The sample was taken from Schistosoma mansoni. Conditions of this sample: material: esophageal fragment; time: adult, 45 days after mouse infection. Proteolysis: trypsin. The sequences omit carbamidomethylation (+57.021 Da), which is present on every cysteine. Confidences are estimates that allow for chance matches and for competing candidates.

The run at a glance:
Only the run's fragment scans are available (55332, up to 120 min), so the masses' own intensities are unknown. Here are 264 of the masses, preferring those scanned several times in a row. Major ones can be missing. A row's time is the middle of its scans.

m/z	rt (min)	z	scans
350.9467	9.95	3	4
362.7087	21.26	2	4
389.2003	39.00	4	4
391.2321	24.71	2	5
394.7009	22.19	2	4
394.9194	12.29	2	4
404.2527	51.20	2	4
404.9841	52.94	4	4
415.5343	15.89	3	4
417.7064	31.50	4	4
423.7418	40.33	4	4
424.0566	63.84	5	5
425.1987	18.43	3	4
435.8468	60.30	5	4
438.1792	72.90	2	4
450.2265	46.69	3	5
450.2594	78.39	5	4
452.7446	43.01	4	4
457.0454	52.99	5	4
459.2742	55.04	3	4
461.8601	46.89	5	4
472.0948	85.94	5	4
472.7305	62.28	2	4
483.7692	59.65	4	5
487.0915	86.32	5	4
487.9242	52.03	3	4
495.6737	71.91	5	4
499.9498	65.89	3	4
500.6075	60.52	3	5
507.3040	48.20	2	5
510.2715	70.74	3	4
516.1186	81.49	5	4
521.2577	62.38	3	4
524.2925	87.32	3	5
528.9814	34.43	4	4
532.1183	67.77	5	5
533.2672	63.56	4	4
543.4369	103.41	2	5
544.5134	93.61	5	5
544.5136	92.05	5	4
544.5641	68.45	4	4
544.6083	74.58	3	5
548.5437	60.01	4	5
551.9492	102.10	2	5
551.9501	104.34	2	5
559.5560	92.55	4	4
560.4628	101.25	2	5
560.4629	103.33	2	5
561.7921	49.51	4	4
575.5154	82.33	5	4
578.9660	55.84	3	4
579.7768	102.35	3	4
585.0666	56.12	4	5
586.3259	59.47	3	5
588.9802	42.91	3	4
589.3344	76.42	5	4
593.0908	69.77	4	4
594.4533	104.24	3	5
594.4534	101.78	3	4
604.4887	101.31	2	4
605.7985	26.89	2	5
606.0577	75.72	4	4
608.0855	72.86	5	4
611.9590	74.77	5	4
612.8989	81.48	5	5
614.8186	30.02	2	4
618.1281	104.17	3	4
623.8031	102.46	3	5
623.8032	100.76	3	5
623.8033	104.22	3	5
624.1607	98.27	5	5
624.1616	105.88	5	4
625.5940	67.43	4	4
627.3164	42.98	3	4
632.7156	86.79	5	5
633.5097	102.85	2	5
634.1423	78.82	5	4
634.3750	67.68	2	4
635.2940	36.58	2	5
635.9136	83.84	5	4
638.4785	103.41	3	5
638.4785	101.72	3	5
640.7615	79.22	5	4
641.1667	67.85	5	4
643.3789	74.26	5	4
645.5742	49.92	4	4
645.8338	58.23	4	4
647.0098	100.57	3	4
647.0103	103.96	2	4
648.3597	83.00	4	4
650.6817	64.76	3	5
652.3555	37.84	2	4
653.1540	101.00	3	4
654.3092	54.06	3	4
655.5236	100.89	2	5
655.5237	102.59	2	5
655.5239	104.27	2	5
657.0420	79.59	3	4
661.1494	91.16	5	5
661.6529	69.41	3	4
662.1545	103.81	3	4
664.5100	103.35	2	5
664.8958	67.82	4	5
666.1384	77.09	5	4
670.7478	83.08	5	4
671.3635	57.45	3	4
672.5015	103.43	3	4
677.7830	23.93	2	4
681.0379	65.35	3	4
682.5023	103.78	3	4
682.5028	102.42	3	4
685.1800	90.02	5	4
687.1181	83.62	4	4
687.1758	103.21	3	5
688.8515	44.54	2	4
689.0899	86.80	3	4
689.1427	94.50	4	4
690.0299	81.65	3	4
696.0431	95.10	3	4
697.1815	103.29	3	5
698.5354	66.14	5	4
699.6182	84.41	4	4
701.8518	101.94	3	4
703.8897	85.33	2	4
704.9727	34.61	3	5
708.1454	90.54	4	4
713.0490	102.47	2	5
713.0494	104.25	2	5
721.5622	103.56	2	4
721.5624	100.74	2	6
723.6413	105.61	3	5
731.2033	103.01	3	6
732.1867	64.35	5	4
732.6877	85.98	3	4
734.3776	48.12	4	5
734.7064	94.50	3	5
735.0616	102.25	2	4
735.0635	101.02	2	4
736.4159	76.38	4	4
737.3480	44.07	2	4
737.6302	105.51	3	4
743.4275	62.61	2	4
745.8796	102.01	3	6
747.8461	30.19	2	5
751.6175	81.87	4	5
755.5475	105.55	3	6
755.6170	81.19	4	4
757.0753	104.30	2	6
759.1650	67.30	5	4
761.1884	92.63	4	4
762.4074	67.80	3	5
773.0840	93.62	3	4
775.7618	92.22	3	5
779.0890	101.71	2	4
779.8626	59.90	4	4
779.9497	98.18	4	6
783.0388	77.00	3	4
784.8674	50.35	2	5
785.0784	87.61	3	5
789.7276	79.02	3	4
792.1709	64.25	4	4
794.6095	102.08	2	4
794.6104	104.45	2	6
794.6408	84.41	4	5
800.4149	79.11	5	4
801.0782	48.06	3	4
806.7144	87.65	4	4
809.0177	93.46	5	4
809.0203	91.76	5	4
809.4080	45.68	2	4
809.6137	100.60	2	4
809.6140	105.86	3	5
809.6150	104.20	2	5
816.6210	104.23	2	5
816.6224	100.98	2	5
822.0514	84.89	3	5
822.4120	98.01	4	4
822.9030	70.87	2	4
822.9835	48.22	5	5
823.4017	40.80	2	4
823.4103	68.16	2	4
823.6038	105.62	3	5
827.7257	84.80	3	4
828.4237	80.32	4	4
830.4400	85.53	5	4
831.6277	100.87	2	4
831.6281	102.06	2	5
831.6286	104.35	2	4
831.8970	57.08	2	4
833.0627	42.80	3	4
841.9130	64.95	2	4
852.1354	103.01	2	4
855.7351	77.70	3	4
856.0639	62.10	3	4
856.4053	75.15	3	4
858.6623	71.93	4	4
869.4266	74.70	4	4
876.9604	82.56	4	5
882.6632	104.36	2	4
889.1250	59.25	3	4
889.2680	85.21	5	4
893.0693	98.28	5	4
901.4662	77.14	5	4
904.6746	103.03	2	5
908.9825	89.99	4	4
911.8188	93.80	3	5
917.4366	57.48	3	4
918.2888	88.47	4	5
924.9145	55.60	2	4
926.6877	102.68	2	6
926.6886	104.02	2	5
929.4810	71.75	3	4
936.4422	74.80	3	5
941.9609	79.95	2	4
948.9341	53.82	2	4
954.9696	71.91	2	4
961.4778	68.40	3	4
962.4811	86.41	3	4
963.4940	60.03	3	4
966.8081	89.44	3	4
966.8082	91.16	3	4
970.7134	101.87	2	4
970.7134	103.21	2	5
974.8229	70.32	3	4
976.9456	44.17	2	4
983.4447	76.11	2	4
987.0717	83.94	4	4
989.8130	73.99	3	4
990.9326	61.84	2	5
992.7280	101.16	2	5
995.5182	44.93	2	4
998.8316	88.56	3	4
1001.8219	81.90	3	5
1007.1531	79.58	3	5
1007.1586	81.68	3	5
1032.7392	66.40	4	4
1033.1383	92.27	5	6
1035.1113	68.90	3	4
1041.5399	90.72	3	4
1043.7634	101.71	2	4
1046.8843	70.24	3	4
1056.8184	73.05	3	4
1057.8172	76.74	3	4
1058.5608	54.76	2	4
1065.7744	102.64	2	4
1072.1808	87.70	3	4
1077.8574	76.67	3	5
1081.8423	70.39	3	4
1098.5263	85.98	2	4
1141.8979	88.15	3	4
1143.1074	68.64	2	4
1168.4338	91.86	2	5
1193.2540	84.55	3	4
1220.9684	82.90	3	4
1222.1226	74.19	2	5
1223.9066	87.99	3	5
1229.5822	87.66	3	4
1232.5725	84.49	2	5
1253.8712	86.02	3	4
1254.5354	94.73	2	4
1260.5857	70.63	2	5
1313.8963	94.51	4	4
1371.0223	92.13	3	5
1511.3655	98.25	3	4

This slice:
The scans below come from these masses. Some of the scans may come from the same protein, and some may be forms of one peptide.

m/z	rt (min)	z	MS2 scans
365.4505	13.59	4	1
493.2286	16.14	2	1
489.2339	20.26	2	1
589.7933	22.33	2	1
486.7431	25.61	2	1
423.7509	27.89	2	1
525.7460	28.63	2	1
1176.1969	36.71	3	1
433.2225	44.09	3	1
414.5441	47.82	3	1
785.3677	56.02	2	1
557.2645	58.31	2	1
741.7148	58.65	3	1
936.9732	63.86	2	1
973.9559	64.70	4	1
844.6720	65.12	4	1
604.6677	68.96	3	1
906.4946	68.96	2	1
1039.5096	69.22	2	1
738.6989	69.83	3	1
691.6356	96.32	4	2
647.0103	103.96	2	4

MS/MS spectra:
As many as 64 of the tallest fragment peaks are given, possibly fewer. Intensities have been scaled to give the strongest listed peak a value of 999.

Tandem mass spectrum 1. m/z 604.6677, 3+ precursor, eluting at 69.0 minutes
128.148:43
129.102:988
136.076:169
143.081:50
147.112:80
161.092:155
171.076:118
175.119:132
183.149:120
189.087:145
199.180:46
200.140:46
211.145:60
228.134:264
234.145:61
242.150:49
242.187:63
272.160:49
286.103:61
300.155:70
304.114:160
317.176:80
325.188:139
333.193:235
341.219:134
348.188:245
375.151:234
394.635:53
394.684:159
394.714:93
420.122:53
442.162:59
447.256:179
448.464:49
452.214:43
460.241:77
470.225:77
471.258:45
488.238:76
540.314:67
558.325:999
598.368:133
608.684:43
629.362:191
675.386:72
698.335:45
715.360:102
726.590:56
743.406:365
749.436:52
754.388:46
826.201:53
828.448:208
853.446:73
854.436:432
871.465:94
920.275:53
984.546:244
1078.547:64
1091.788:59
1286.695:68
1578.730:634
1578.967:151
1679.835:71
Proposed sequence: STDAILNILQNAPINSK [99%]
Protein: Actin-related protein 2/3 complex subunit 5 (G4V6Z7)
Annotation: 129.102 [y1-H2O], 147.112 [y1], 161.092 [a2], 171.076 [b2-H2O], 183.149 [int(PI-CO)], 189.087 [b2], 200.140 [int(LN-CO)], 211.145 [int(PI)], 228.134 [int(LN)], 234.145 [y2], 242.150 [int(LQ)], 286.103 [b3-H2O], 300.155 [int(DAI)], 304.114 [b3], 325.188 [int(PIN)], 341.219 [int(ILN)], 348.188 [y3], 375.151 [b4], 460.241 [a5], 470.225 [b5-H2O], 488.238 [b5], 540.314 [y5-H2O], 558.325 [y5], 629.362 [y6], 698.335 [b7-NH3], 715.360 [b7], 743.406 [y7], 828.448 [b8], 853.446 [y8-H2O], 854.436 [y8-NH3], 871.465 [y8], 984.546 [y9]

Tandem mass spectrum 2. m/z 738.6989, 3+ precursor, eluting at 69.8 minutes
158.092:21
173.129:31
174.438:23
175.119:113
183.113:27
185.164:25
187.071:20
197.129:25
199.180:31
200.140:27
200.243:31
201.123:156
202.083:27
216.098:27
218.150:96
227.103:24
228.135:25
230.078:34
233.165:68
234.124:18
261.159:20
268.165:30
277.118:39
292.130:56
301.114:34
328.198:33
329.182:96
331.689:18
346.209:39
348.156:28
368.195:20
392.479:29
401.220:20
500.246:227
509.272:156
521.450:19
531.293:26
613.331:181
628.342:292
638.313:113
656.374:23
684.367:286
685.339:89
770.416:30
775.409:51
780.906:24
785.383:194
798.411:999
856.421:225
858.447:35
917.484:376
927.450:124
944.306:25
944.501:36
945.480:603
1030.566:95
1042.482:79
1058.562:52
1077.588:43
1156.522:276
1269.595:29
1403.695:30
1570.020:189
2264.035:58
Proposed sequence: RDIDLANFINDAAFEYQAK [99%]
Protein: 4a-hydroxytetrahydrobiopterin dehydratase (G4VKX2)
Annotation: 187.071 [int(DA)], 200.140 [y2-H2O], 201.123 [y2-NH3], 202.083 [int(ND-CO)], 218.150 [y2], 228.135 [int(IN)], 230.078 [int(ND)], 233.165 [int(FI-CO)], 261.159 [int(FI)], 277.118 [int(FE)], 292.130 [int(YQ)], 301.114 [int(NDA)], 328.198 [y3-H2O], 329.182 [y3-NH3], 346.209 [y3], 348.156 [int(AFE)], 368.195 [b3-NH3], 500.246 [b4], 509.272 [y4], 613.331 [b5], 638.313 [y5], 656.374 [a6], 684.367 [b6], 770.416 [a7], 785.383 [y6], 798.411 [b7], 856.421 [y7], 917.484 [a8], 927.450 [y8], 945.480 [b8], 1030.566 [a9], 1042.482 [y9], 1058.562 [b9], 1156.522 [y10]

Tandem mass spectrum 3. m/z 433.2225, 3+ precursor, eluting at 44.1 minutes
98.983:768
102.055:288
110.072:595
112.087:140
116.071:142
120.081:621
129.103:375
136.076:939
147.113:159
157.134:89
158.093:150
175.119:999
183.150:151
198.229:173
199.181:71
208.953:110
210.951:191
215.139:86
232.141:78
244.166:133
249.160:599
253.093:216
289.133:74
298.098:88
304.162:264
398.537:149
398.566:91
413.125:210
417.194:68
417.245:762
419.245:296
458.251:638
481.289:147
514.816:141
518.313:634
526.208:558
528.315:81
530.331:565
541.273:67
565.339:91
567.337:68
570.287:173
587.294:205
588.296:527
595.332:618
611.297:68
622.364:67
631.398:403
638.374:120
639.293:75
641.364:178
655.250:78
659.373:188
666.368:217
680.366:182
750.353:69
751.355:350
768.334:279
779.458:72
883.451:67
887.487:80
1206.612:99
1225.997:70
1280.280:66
Proposed sequence: LCHDLELLER [99%]
Protein: Propionyl-CoA carboxylase beta chain, mitochondrial (A0A5K4EW40)
Annotation: 102.055 [imm(E)], 110.072 [imm(H)], 112.087 [imm(R-NH3)], 158.093 [y1-NH3], 175.119 [y1], 304.162 [y2], 413.125 [int(CHD)], 417.245 [y3], 526.208 [b4], 530.331 [y4], 611.297 [a5], 639.293 [b5], 641.364 [y5-H2O], 659.373 [y5], 768.334 [b6], 887.487 [y7]

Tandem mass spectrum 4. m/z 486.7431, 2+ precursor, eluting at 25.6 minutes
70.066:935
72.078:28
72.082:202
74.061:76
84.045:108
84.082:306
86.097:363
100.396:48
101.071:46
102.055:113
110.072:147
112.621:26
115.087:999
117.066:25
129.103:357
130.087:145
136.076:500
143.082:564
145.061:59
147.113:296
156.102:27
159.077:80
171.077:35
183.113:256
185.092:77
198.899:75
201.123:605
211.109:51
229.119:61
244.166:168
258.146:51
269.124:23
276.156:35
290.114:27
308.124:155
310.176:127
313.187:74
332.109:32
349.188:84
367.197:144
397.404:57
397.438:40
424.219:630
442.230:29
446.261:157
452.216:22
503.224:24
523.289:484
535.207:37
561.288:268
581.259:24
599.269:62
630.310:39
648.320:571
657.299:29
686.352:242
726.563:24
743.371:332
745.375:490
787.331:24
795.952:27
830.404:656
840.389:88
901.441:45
Proposed sequence: AASGYVGGYK [99%]
Protein: P25 alpha-related (G4LUA3)
Annotation: 72.082 [imm(V)], 84.082 [imm(K-NH3)], 115.087 [a2], 117.066 [int(SG-CO)], 129.103 [y1-H2O], 130.087 [y1-NH3], 136.076 [imm(Y)], 143.082 [b2], 145.061 [int(SG)], 147.113 [y1], 159.077 [int(AS)], 269.124 [b4-H2O], 290.114 [int(SGY-H2O)], 308.124 [int(SGY)], 310.176 [y2], 349.188 [y3-H2O], 367.197 [y3], 424.219 [y4], 523.289 [y5], 686.352 [y6], 743.371 [y7], 830.404 [y8], 901.441 [y9]

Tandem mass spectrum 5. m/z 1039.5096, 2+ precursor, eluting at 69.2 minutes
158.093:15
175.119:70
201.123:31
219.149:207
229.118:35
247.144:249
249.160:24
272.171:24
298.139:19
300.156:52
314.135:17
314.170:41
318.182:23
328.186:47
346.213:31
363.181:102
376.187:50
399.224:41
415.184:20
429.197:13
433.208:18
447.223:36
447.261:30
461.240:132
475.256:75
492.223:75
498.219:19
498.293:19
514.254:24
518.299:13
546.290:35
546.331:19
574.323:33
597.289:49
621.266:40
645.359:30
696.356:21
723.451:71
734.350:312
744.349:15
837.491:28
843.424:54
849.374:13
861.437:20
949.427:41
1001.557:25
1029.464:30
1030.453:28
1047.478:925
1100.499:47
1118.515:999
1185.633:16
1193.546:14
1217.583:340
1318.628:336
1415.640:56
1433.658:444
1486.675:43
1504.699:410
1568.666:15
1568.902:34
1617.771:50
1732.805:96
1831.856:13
Proposed sequence: FVVDLADTVAPTDIEEGMR [99%]
Protein: 26S proteasome regulatory subunit 7 (G4V969)
Annotation: 158.093 [y1-NH3], 175.119 [y1], 201.123 [int(TV)], 219.149 [a2], 229.118 [int(DL)], 247.144 [b2], 300.156 [int(DLA)], 314.135 [int(PTD)], 314.170 [int(VVD)], 328.186 [int(VDL)], 346.213 [b3], 363.181 [y3], 399.224 [int(VDLA)], 415.184 [int(DLAD)], 429.197 [int(IEEG)], 461.240 [b4], 492.223 [y4], 546.331 [a5], 574.323 [b5], 621.266 [y5], 645.359 [b6], 734.350 [y6], 843.424 [b8-H2O], 849.374 [y7], 861.437 [b8], 1029.464 [y9-H2O], 1030.453 [y9-NH3], 1047.478 [y9], 1100.499 [y10-H2O], 1118.515 [y10], 1217.583 [y11], 1318.628 [y12], 1415.640 [y13-H2O], 1433.658 [y13], 1486.675 [y14-H2O], 1504.699 [y14], 1617.771 [y15], 1732.805 [y16]

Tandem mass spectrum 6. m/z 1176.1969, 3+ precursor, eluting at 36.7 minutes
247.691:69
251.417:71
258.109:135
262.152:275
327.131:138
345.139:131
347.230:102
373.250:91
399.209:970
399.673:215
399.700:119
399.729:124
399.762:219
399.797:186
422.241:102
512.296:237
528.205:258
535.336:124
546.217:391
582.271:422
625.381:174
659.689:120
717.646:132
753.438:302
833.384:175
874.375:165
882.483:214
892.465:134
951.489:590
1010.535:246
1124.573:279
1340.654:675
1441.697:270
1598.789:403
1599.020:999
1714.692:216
Proposed sequence: (ac)-SQSNSIDNTNSHSNDSINQTSENQEQLIHSR [90%]
Protein: CHCH domain-containing protein (A0A5K4F9B2)
Annotation: 258.109 [b2], 262.152 [y2], 327.131 [b3-H2O], 345.139 [b3], 399.209 [y3], 512.296 [y4], 528.205 [b5-H2O], 546.217 [b5], 625.381 [y5], 753.438 [y6], 882.483 [y7], 1010.535 [y8], 1124.573 [y9], 1340.654 [y11], 1441.697 [y12]

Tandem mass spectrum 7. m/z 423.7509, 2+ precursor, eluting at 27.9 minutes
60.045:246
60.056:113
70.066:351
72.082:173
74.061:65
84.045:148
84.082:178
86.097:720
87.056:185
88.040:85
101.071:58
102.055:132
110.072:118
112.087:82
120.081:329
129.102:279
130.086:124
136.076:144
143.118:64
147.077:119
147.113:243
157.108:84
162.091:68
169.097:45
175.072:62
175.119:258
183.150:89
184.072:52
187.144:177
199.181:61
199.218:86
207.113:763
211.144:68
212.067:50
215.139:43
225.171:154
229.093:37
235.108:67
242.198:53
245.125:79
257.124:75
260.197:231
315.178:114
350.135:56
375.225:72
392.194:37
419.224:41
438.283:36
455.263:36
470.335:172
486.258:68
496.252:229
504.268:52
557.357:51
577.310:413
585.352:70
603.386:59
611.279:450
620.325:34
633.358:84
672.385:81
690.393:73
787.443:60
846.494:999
Proposed sequence: RIPAFSR [99%]
Protein: Proteasome assembly chaperone 1 (A0A3Q0KR33)
Annotation: 60.045 [imm(S)], 70.066 [imm(P)], 86.097 [imm(L/I)], 112.087 [imm(R-NH3)], 120.081 [imm(F)], 157.108 [y1-H2O], 175.119 [y1], 242.198 [a2], 245.125 [y2-NH3], 392.194 [y3-NH3], 438.283 [b4], 557.357 [a5], 577.310 [y5], 585.352 [b5], 672.385 [b6], 690.393 [y6], 846.494 [precursor]

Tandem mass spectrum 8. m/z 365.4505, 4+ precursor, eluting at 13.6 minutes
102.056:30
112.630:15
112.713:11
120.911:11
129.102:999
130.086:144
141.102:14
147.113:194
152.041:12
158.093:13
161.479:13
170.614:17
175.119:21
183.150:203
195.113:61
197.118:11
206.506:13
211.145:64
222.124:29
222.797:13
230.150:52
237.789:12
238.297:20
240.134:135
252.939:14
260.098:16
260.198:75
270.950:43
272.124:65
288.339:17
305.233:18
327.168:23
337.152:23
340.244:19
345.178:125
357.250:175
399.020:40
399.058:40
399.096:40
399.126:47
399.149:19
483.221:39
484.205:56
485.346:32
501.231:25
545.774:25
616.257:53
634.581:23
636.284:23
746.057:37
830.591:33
Proposed sequence: TKDQKEDEKPIK [99%]
Protein: 26S proteasome regulatory subunit 7 (G4V969)
Annotation: 102.056 [imm(E)], 129.102 [y1-H2O], 130.086 [y1-NH3], 147.113 [y1], 170.614 [y3-NH3 2+], 230.150 [b2], 260.198 [y2], 327.168 [b3-H2O], 345.178 [b3], 357.250 [y3], 485.346 [y4], 501.231 [int(DQKE)]

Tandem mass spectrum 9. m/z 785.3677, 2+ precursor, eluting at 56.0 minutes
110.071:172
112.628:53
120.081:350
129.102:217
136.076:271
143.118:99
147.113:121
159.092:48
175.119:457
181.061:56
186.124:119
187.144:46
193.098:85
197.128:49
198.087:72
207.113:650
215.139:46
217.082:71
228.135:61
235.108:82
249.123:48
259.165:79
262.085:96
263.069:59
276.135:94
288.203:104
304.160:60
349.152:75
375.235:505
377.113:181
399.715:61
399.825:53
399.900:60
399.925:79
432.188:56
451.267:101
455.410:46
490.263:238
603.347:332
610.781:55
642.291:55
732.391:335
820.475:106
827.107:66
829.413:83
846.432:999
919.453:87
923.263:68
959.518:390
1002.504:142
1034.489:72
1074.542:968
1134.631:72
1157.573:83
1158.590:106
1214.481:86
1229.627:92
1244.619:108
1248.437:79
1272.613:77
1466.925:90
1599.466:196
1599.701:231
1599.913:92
Proposed sequence: SFNM(ox)DLNELDSIR [99%]
Protein: CHCH domain-containing protein (A0A5K4F9B2)
Annotation: 120.081 [imm(F)], 175.119 [y1], 207.113 [a2], 228.135 [int(LN)], 235.108 [b2], 262.085 [int(NM(ox))], 263.069 [int(M(ox)D)], 288.203 [y2], 349.152 [b3], 375.235 [y3], 377.113 [int(NM(ox)D)], 432.188 [b4-CH4SO], 490.263 [y4], 603.347 [y5], 732.391 [y6], 829.413 [y7-NH3], 846.432 [y7], 959.518 [y8], 1074.542 [y9]

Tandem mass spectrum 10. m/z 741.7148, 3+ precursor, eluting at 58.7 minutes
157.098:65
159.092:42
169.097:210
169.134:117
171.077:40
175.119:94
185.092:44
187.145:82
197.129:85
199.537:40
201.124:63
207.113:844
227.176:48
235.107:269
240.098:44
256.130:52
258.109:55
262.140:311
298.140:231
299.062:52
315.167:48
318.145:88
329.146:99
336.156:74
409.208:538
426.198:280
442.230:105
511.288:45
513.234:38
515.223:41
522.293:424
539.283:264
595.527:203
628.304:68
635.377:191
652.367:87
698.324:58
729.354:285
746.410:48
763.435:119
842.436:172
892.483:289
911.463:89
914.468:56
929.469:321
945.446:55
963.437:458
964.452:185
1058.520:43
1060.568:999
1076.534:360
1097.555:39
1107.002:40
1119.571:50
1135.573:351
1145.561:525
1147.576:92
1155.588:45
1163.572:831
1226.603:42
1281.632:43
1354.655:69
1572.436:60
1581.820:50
Proposed sequence: AYTINREDLSPAEQIIFDK [99%]
Protein: Polypeptide N-acetylgalactosaminyltransferase (A0A3Q0KBU6)
Annotation: 157.098 [int(SP-CO)], 169.097 [int(PA)], 185.092 [int(SP)], 201.124 [int(LS)], 207.113 [a2], 227.176 [int(II)], 235.107 [b2], 240.098 [int(EQ-H2O)], 256.130 [int(SPA)], 258.109 [int(EQ)], 262.140 [y2], 298.140 [int(PAE)], 318.145 [b3-H2O], 329.146 [int(AEQ)], 336.156 [b3], 409.208 [y3], 426.198 [int(PAEQ)], 442.230 [int(AEQI)], 515.223 [int(NRED)], 522.293 [y4], 539.283 [int(PAEQI)], 635.377 [y5], 652.367 [int(PAEQII)], 746.410 [y6-NH3], 763.435 [y6], 892.483 [y7], 945.446 [b8-H2O], 1058.520 [b9-H2O], 1060.568 [y9], 1076.534 [b9], 1135.573 [a10], 1145.561 [b10-H2O], 1163.572 [b10]

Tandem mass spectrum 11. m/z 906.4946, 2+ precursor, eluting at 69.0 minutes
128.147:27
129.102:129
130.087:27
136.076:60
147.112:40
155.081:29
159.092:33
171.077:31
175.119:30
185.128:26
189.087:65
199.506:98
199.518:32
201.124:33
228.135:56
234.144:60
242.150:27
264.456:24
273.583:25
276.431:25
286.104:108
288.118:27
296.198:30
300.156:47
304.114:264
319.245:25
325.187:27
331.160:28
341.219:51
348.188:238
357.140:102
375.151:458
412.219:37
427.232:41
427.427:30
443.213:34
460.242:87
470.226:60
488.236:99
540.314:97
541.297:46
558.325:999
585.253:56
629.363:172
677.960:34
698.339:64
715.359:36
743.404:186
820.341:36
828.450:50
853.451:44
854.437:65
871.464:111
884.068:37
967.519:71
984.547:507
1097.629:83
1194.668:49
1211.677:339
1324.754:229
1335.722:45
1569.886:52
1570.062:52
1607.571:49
The same neutral mass as scan 1, in a different charge state and at about the same time. The peaks in common include scan 1's y1, y2, y3, y5, y6, y7, y8 and y9.
Proposed sequence: STDAILNILQNAPINSK [99%]
Protein: Actin-related protein 2/3 complex subunit 5 (G4V6Z7)
Annotation: 129.102 [y1-H2O], 130.087 [y1-NH3], 147.112 [y1], 171.077 [b2-H2O], 185.128 [int(AI)], 189.087 [b2], 228.135 [int(LN)], 234.144 [y2], 242.150 [int(LQ)], 286.104 [b3-H2O], 288.118 [int(TDA)], 300.156 [int(DAI)], 304.114 [b3], 325.187 [int(PIN)], 331.160 [y3-NH3], 341.219 [int(ILN)], 348.188 [y3], 357.140 [b4-H2O], 375.151 [b4], 412.219 [int(PINS)], 427.232 [y8-H2O 2+], 460.242 [a5], 470.226 [b5-H2O], 488.236 [b5], 540.314 [y5-H2O], 541.297 [y5-NH3], 558.325 [y5], 629.363 [y6], 698.339 [b7-NH3], 715.359 [b7], 743.404 [y7], 828.450 [b8], 853.451 [y8-H2O], 854.437 [y8-NH3], 871.464 [y8], 967.519 [y9-NH3], 984.547 [y9], 1097.629 [y10], 1211.677 [y11], 1324.754 [y12]

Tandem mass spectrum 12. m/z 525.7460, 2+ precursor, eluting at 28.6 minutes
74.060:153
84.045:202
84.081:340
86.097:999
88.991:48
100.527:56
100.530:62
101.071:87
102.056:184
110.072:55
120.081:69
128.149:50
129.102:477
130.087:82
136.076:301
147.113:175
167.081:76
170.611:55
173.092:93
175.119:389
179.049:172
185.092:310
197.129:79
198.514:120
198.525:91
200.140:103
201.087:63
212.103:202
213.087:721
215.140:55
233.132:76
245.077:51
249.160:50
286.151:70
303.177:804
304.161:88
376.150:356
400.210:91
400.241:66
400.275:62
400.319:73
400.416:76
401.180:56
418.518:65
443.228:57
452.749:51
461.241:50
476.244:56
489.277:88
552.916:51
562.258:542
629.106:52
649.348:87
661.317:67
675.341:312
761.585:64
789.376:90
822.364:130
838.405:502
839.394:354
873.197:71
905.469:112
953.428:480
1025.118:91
Proposed sequence: PDYLGSDQR [99%]
Protein: 26S proteasome regulatory subunit 7 (G4V969)
Annotation: 84.045 [imm(Q-NH3)], 86.097 [imm(L/I)], 101.071 [imm(Q)], 136.076 [imm(Y)], 175.119 [y1], 185.092 [a2], 213.087 [b2], 286.151 [y2-NH3], 303.177 [y2], 376.150 [b3], 401.180 [y3-NH3], 562.258 [y5], 675.341 [y6], 838.405 [y7], 953.428 [y8]

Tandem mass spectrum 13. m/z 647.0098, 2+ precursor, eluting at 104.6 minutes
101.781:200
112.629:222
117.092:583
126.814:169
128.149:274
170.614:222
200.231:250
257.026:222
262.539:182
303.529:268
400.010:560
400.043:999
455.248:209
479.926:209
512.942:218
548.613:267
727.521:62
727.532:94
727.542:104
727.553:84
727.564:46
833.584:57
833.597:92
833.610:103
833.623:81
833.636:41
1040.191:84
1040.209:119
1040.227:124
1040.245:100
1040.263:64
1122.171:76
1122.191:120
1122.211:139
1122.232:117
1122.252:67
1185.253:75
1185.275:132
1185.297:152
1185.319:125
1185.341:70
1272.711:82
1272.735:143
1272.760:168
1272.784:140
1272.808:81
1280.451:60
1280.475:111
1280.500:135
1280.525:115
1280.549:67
Proposed sequence: unknown

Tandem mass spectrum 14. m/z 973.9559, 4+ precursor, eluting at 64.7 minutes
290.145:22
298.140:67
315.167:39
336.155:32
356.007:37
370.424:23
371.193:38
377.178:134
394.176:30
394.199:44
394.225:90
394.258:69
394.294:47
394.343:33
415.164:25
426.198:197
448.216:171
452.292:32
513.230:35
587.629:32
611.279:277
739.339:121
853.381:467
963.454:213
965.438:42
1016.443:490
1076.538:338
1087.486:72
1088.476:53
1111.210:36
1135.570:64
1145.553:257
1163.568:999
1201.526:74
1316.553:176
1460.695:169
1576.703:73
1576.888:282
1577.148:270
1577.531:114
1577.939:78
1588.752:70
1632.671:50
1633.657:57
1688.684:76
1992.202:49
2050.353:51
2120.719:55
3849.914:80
Against scan 10, the neutral mass is about 1669.67 Da heavier. The peaks in common include that scan's b3, b9 and b10.
Proposed sequence: AYTINREDLSPAEQIIFDKGWEDNAYNQYASDR [99%]
Protein: Polypeptide N-acetylgalactosaminyltransferase (A0A3Q0KBU6)
Annotation: 290.145 [y2], 298.140 [int(PAE)], 336.155 [b3], 371.193 [int(EQI)], 377.178 [y3], 426.198 [int(PAEQ)], 448.216 [y4], 611.279 [y5], 739.339 [y6], 853.381 [y7], 963.454 [b8], 1016.443 [y8], 1076.538 [b9], 1087.486 [y9], 1135.570 [a10], 1145.553 [b10-H2O], 1163.568 [b10], 1201.526 [y10], 1316.553 [y11], 1460.695 [b13], 1588.752 [b14], 1688.684 [y14]

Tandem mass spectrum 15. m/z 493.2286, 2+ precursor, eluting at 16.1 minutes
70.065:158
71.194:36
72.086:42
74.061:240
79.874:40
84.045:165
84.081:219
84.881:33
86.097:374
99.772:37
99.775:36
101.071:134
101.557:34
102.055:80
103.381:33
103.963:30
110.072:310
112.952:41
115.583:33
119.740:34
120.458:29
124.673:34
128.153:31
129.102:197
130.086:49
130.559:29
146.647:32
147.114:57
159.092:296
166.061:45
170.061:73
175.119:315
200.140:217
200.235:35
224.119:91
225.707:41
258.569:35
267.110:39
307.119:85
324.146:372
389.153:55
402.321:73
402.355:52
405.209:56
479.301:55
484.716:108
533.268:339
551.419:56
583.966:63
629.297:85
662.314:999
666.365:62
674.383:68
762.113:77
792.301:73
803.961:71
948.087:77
Proposed sequence: WHEQTER [98%]
Protein: Polypeptide N-acetylgalactosaminyltransferase (A0A3Q0KBU6)
Annotation: 74.061 [imm(T)], 84.045 [imm(E-H2O)], 101.071 [imm(Q)], 102.055 [imm(E)], 110.072 [imm(H)], 159.092 [imm(W)], 175.119 [y1], 267.110 [int(HE)], 324.146 [b2], 405.209 [y3], 484.716 [precursor-NH3 2+], 533.268 [y4], 662.314 [y5]

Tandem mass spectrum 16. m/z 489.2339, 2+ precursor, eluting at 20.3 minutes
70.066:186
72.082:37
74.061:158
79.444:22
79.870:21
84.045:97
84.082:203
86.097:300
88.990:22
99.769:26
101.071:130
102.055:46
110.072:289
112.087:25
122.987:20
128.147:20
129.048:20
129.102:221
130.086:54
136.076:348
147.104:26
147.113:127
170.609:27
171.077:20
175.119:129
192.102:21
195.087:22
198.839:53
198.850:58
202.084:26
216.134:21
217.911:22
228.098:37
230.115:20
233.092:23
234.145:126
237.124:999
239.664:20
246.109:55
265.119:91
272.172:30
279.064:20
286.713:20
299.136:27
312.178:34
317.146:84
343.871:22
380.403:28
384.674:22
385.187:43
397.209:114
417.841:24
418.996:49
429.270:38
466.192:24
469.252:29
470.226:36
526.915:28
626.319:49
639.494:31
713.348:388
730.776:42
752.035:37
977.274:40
Proposed sequence: TYSSAAYSK [99%]
Protein: 26S proteasome regulatory subunit 7 (G4V969)
Annotation: 74.061 [a1], 84.082 [imm(K-NH3)], 129.102 [y1-H2O], 130.086 [y1-NH3], 136.076 [imm(Y)], 147.113 [y1], 216.134 [y2-H2O], 228.098 [int(SSA-H2O)], 230.115 [int(SAA)], 234.145 [y2], 237.124 [a2], 246.109 [int(SSA)], 265.119 [b2], 317.146 [int(SSAA)], 397.209 [y3], 626.319 [y6], 713.348 [y7]

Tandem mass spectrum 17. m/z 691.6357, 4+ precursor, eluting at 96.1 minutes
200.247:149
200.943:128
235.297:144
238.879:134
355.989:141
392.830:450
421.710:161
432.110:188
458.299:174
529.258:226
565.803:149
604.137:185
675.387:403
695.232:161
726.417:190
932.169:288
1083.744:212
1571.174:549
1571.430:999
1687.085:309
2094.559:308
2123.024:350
Proposed sequence: no reliable match

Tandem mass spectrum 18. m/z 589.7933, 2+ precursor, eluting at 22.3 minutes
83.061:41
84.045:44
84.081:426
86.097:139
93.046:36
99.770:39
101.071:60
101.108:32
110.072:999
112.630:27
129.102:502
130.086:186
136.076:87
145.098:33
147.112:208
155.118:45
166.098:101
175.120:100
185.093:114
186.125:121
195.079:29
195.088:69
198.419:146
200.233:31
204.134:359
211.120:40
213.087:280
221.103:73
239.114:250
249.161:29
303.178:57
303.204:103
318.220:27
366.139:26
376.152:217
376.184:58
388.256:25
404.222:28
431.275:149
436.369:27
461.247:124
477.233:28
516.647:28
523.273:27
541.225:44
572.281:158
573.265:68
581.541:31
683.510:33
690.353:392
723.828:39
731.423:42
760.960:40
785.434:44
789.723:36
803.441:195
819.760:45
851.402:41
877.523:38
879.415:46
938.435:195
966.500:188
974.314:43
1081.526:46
Relative to scan 12, the neutral mass is about 128.09 Da heavier. Shared peaks include that scan's b2 and b3. Moved by the same mass: scan 12's y2 to 431.275 (y3 here), y5 to 690.353 (y6 here), y6 to 803.441 (y7 here), y7 to 966.500 (y8 here), y8 to 1081.526 (y9 here).
Proposed sequence: PDYLGSDQRK [99%]
Protein: 26S proteasome regulatory subunit 7 (G4V969)
Annotation: 84.045 [imm(Q-NH3)], 84.081 [imm(K-NH3)], 86.097 [imm(L/I)], 101.071 [imm(Q)], 101.108 [imm(K)], 129.102 [y1-H2O], 130.086 [y1-NH3], 136.076 [imm(Y)], 147.112 [y1], 185.093 [a2], 195.079 [b2-H2O], 213.087 [b2], 376.152 [b3], 431.275 [y3], 690.353 [y6], 785.434 [y7-H2O], 803.441 [y7], 966.500 [y8], 1081.526 [y9]

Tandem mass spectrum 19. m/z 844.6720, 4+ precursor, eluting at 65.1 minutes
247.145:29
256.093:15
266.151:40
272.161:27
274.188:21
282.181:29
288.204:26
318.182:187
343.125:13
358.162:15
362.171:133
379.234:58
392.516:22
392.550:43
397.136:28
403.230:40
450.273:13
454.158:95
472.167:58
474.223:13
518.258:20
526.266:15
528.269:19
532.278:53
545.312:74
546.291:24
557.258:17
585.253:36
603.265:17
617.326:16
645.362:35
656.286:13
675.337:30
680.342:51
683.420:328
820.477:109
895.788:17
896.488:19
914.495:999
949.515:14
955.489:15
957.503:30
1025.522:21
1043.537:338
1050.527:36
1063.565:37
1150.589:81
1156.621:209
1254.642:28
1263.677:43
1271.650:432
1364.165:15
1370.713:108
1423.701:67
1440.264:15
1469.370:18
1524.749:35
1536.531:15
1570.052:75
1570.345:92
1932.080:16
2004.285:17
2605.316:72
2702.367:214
Proposed sequence: ESDTGLAPPALWDLAADKTCLSNEHPLQVAR [90%]
Protein: 26S proteasome regulatory subunit 7 (G4V969)
Annotation: 266.151 [int(APP)], 272.161 [int(TGL)], 282.181 [int(LAP)], 379.234 [int(LAPP)], 472.167 [b5-H2O], 532.278 [y9 2+], 585.253 [b6-H2O], 603.265 [b6], 656.286 [b7-H2O], 680.342 [int(PPALWD)], 683.420 [y6], 820.477 [y7], 949.515 [y8], 955.489 [y17 2+], 1063.565 [y9], 1150.589 [y10], 1254.642 [y22 2+], 1263.677 [y11], 1423.701 [y12], 1524.749 [y13], 2605.316 [y23], 2702.367 [y24]

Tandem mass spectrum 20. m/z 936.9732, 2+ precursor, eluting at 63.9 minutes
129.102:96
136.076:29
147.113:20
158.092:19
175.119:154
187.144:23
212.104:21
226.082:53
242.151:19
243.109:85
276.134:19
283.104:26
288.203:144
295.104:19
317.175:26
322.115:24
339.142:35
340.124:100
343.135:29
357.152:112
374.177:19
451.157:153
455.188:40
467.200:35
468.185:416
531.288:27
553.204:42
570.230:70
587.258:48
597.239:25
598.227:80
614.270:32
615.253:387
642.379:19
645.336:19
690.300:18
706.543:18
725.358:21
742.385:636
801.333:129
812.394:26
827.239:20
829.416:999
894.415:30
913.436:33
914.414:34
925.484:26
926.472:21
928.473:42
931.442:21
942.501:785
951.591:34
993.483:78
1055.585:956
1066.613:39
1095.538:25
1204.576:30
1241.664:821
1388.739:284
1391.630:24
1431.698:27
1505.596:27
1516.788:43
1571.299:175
Proposed sequence: QGGNQFWLLSPNNEIR [99%]
Protein: Polypeptide N-acetylgalactosaminyltransferase (A0A3Q0KBU6)
Annotation: 158.092 [a2], 175.119 [y1], 212.104 [int(PN)], 226.082 [b3-NH3], 243.109 [b3], 276.134 [int(QF)], 288.203 [y2], 339.142 [b4-H2O], 340.124 [b4-NH3], 357.152 [b4], 455.188 [int(PNNE)], 467.200 [b5-H2O], 468.185 [b5-NH3], 531.288 [y4], 614.270 [b6-H2O], 615.253 [b6-NH3], 645.336 [y5], 725.358 [y6-NH3], 742.385 [y6], 801.333 [b7-NH3], 812.394 [y7-NH3], 829.416 [y7], 913.436 [b8-H2O], 914.414 [b8-NH3], 931.442 [b8], 942.501 [y8], 1055.585 [y9], 1241.664 [y10], 1388.739 [y11], 1516.788 [y12]
Looks chimeric with: KVALTEPLVDVVDPNQVVTNCCLVK [z=3] - 147.113 [y1], 642.379 [b6], 894.415 [y7], 951.591 [b9], 993.483 [y8], 1066.613 [b10]

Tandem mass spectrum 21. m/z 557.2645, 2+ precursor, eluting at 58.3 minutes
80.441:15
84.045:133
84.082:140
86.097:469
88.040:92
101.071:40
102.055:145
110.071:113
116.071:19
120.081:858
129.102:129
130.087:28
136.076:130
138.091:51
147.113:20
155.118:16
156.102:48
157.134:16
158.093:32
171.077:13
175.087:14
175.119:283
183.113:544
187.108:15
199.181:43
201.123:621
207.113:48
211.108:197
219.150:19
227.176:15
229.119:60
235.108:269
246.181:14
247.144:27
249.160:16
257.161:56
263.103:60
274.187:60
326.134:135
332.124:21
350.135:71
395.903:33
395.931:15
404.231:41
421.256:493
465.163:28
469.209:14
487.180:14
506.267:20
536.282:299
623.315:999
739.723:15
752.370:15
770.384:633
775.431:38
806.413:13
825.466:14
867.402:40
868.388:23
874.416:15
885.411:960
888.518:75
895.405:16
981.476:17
Proposed sequence: EVDFSDFVR [99%]
Protein: P25 alpha-related (G4LUA3)
Annotation: 84.045 [imm(E-H2O)], 88.040 [imm(D)], 102.055 [a1], 120.081 [imm(F)], 158.093 [y1-NH3], 175.119 [y1], 201.123 [a2], 207.113 [int(FS-CO)], 211.108 [b2-H2O], 219.150 [int(FV-CO)], 229.119 [b2], 235.108 [int(FS)], 247.144 [int(FV)], 257.161 [y2-NH3], 263.103 [int(DF)], 274.187 [y2], 326.134 [b3-H2O], 332.124 [int(DFS-H2O)], 350.135 [int(DFS)], 404.231 [y3-NH3], 421.256 [y3], 465.163 [int(DFSD)], 536.282 [y4], 623.315 [y5], 752.370 [y6-H2O], 770.384 [y6], 867.402 [y7-H2O], 868.388 [y7-NH3], 885.411 [y7]

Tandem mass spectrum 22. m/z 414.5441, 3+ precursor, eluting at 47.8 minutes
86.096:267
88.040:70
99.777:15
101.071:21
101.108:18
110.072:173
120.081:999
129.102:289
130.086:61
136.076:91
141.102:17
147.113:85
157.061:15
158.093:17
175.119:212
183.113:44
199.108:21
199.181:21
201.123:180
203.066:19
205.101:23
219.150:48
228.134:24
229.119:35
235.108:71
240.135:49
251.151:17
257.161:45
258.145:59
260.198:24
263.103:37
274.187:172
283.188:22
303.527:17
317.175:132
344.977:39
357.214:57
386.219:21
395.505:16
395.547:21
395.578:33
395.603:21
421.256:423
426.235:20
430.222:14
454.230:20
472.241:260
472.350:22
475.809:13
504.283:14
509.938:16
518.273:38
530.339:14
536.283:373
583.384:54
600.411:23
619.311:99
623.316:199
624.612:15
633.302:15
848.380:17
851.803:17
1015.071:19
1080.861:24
Against scan 21, this peptide measures about 128.10 Da heavier. The peaks in common include scan 21's y1, y2, y3, y4 and y5. Moved by the same mass: that scan's b2 to 357.214 (b3 here).
Proposed sequence: KEVDFSDFVR [99%]
Protein: P25 alpha-related (G4LUA3)
Annotation: 88.040 [imm(D)], 101.108 [a1], 120.081 [imm(F)], 158.093 [y1-NH3], 175.119 [y1], 201.123 [int(EV-CO)], 203.066 [int(SD)], 229.119 [int(EV)], 235.108 [int(FS)], 240.135 [b2-H2O], 257.161 [y2-NH3], 258.145 [b2], 263.103 [int(DF)], 274.187 [y2], 357.214 [b3], 421.256 [y3], 454.230 [b4-H2O], 472.241 [b4], 518.273 [y4-H2O], 536.283 [y4], 619.311 [b5], 623.316 [y5]

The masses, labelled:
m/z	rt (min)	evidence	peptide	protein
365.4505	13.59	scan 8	TKDQKEDEKPIK	26S proteasome regulatory subunit 7 (G4V969)
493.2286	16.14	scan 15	WHEQTER	Polypeptide N-acetylgalactosaminyltransferase (A0A3Q0KBU6)
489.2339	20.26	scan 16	TYSSAAYSK	26S proteasome regulatory subunit 7 (G4V969)
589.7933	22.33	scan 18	PDYLGSDQRK	26S proteasome regulatory subunit 7 (G4V969)
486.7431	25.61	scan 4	AASGYVGGYK	P25 alpha-related (G4LUA3)
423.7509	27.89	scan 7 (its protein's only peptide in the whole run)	RIPAFSR	Proteasome assembly chaperone 1 (A0A3Q0KR33) (rests on one peptide)
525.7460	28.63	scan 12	PDYLGSDQR	26S proteasome regulatory subunit 7 (G4V969)
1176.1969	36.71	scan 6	(ac)-SQSNSIDNTNSHSNDSINQTSENQEQLIHSR	CHCH domain-containing protein (A0A5K4F9B2)
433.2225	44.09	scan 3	LCHDLELLER	Propionyl-CoA carboxylase beta chain, mitochondrial (A0A5K4EW40)
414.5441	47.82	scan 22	KEVDFSDFVR	P25 alpha-related (G4LUA3)
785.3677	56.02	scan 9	SFNM(ox)DLNELDSIR	CHCH domain-containing protein (A0A5K4F9B2)
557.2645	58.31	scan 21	EVDFSDFVR	P25 alpha-related (G4LUA3)
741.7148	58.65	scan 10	AYTINREDLSPAEQIIFDK	Polypeptide N-acetylgalactosaminyltransferase (A0A3Q0KBU6)
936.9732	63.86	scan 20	QGGNQFWLLSPNNEIR	Polypeptide N-acetylgalactosaminyltransferase (A0A3Q0KBU6)
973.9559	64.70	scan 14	AYTINREDLSPAEQIIFDKGWEDNAYNQYASDR	Polypeptide N-acetylgalactosaminyltransferase (A0A3Q0KBU6)
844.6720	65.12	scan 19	ESDTGLAPPALWDLAADKTCLSNEHPLQVAR	26S proteasome regulatory subunit 7 (G4V969)
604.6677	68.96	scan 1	STDAILNILQNAPINSK	Actin-related protein 2/3 complex subunit 5 (G4V6Z7)
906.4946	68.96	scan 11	STDAILNILQNAPINSK	Actin-related protein 2/3 complex subunit 5 (G4V6Z7)
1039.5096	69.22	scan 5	FVVDLADTVAPTDIEEGMR	26S proteasome regulatory subunit 7 (G4V969)
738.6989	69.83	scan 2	RDIDLANFINDAAFEYQAK	4a-hydroxytetrahydrobiopterin dehydratase (G4VKX2)
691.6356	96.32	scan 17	unlabelled	-
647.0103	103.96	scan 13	unlabelled	-

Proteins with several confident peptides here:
- Scans 4, 21 and 22: 3 peptides of P25 alpha-related (G4LUA3). These scans cover residues 59-68 and 155-164 of its 173 residues.
- Scans 5, 8, 12, 16, 18 and 19: 6 peptides of 26S proteasome regulatory subunit 7 (G4V969). These scans cover residues 2-23, 35-43, 67-97 and 121-139 of its 433 residues.
- Scans 6 and 9: 2 peptides of CHCH domain-containing protein (A0A5K4F9B2). These scans cover residues 2-32 and 87-99 of its 113 residues.
- Scans 10, 14, 15 and 20: 4 peptides of Polypeptide N-acetylgalactosaminyltransferase (A0A3Q0KBU6). These scans cover residues 193-225, 402-408 and 599-614 of its 697 residues.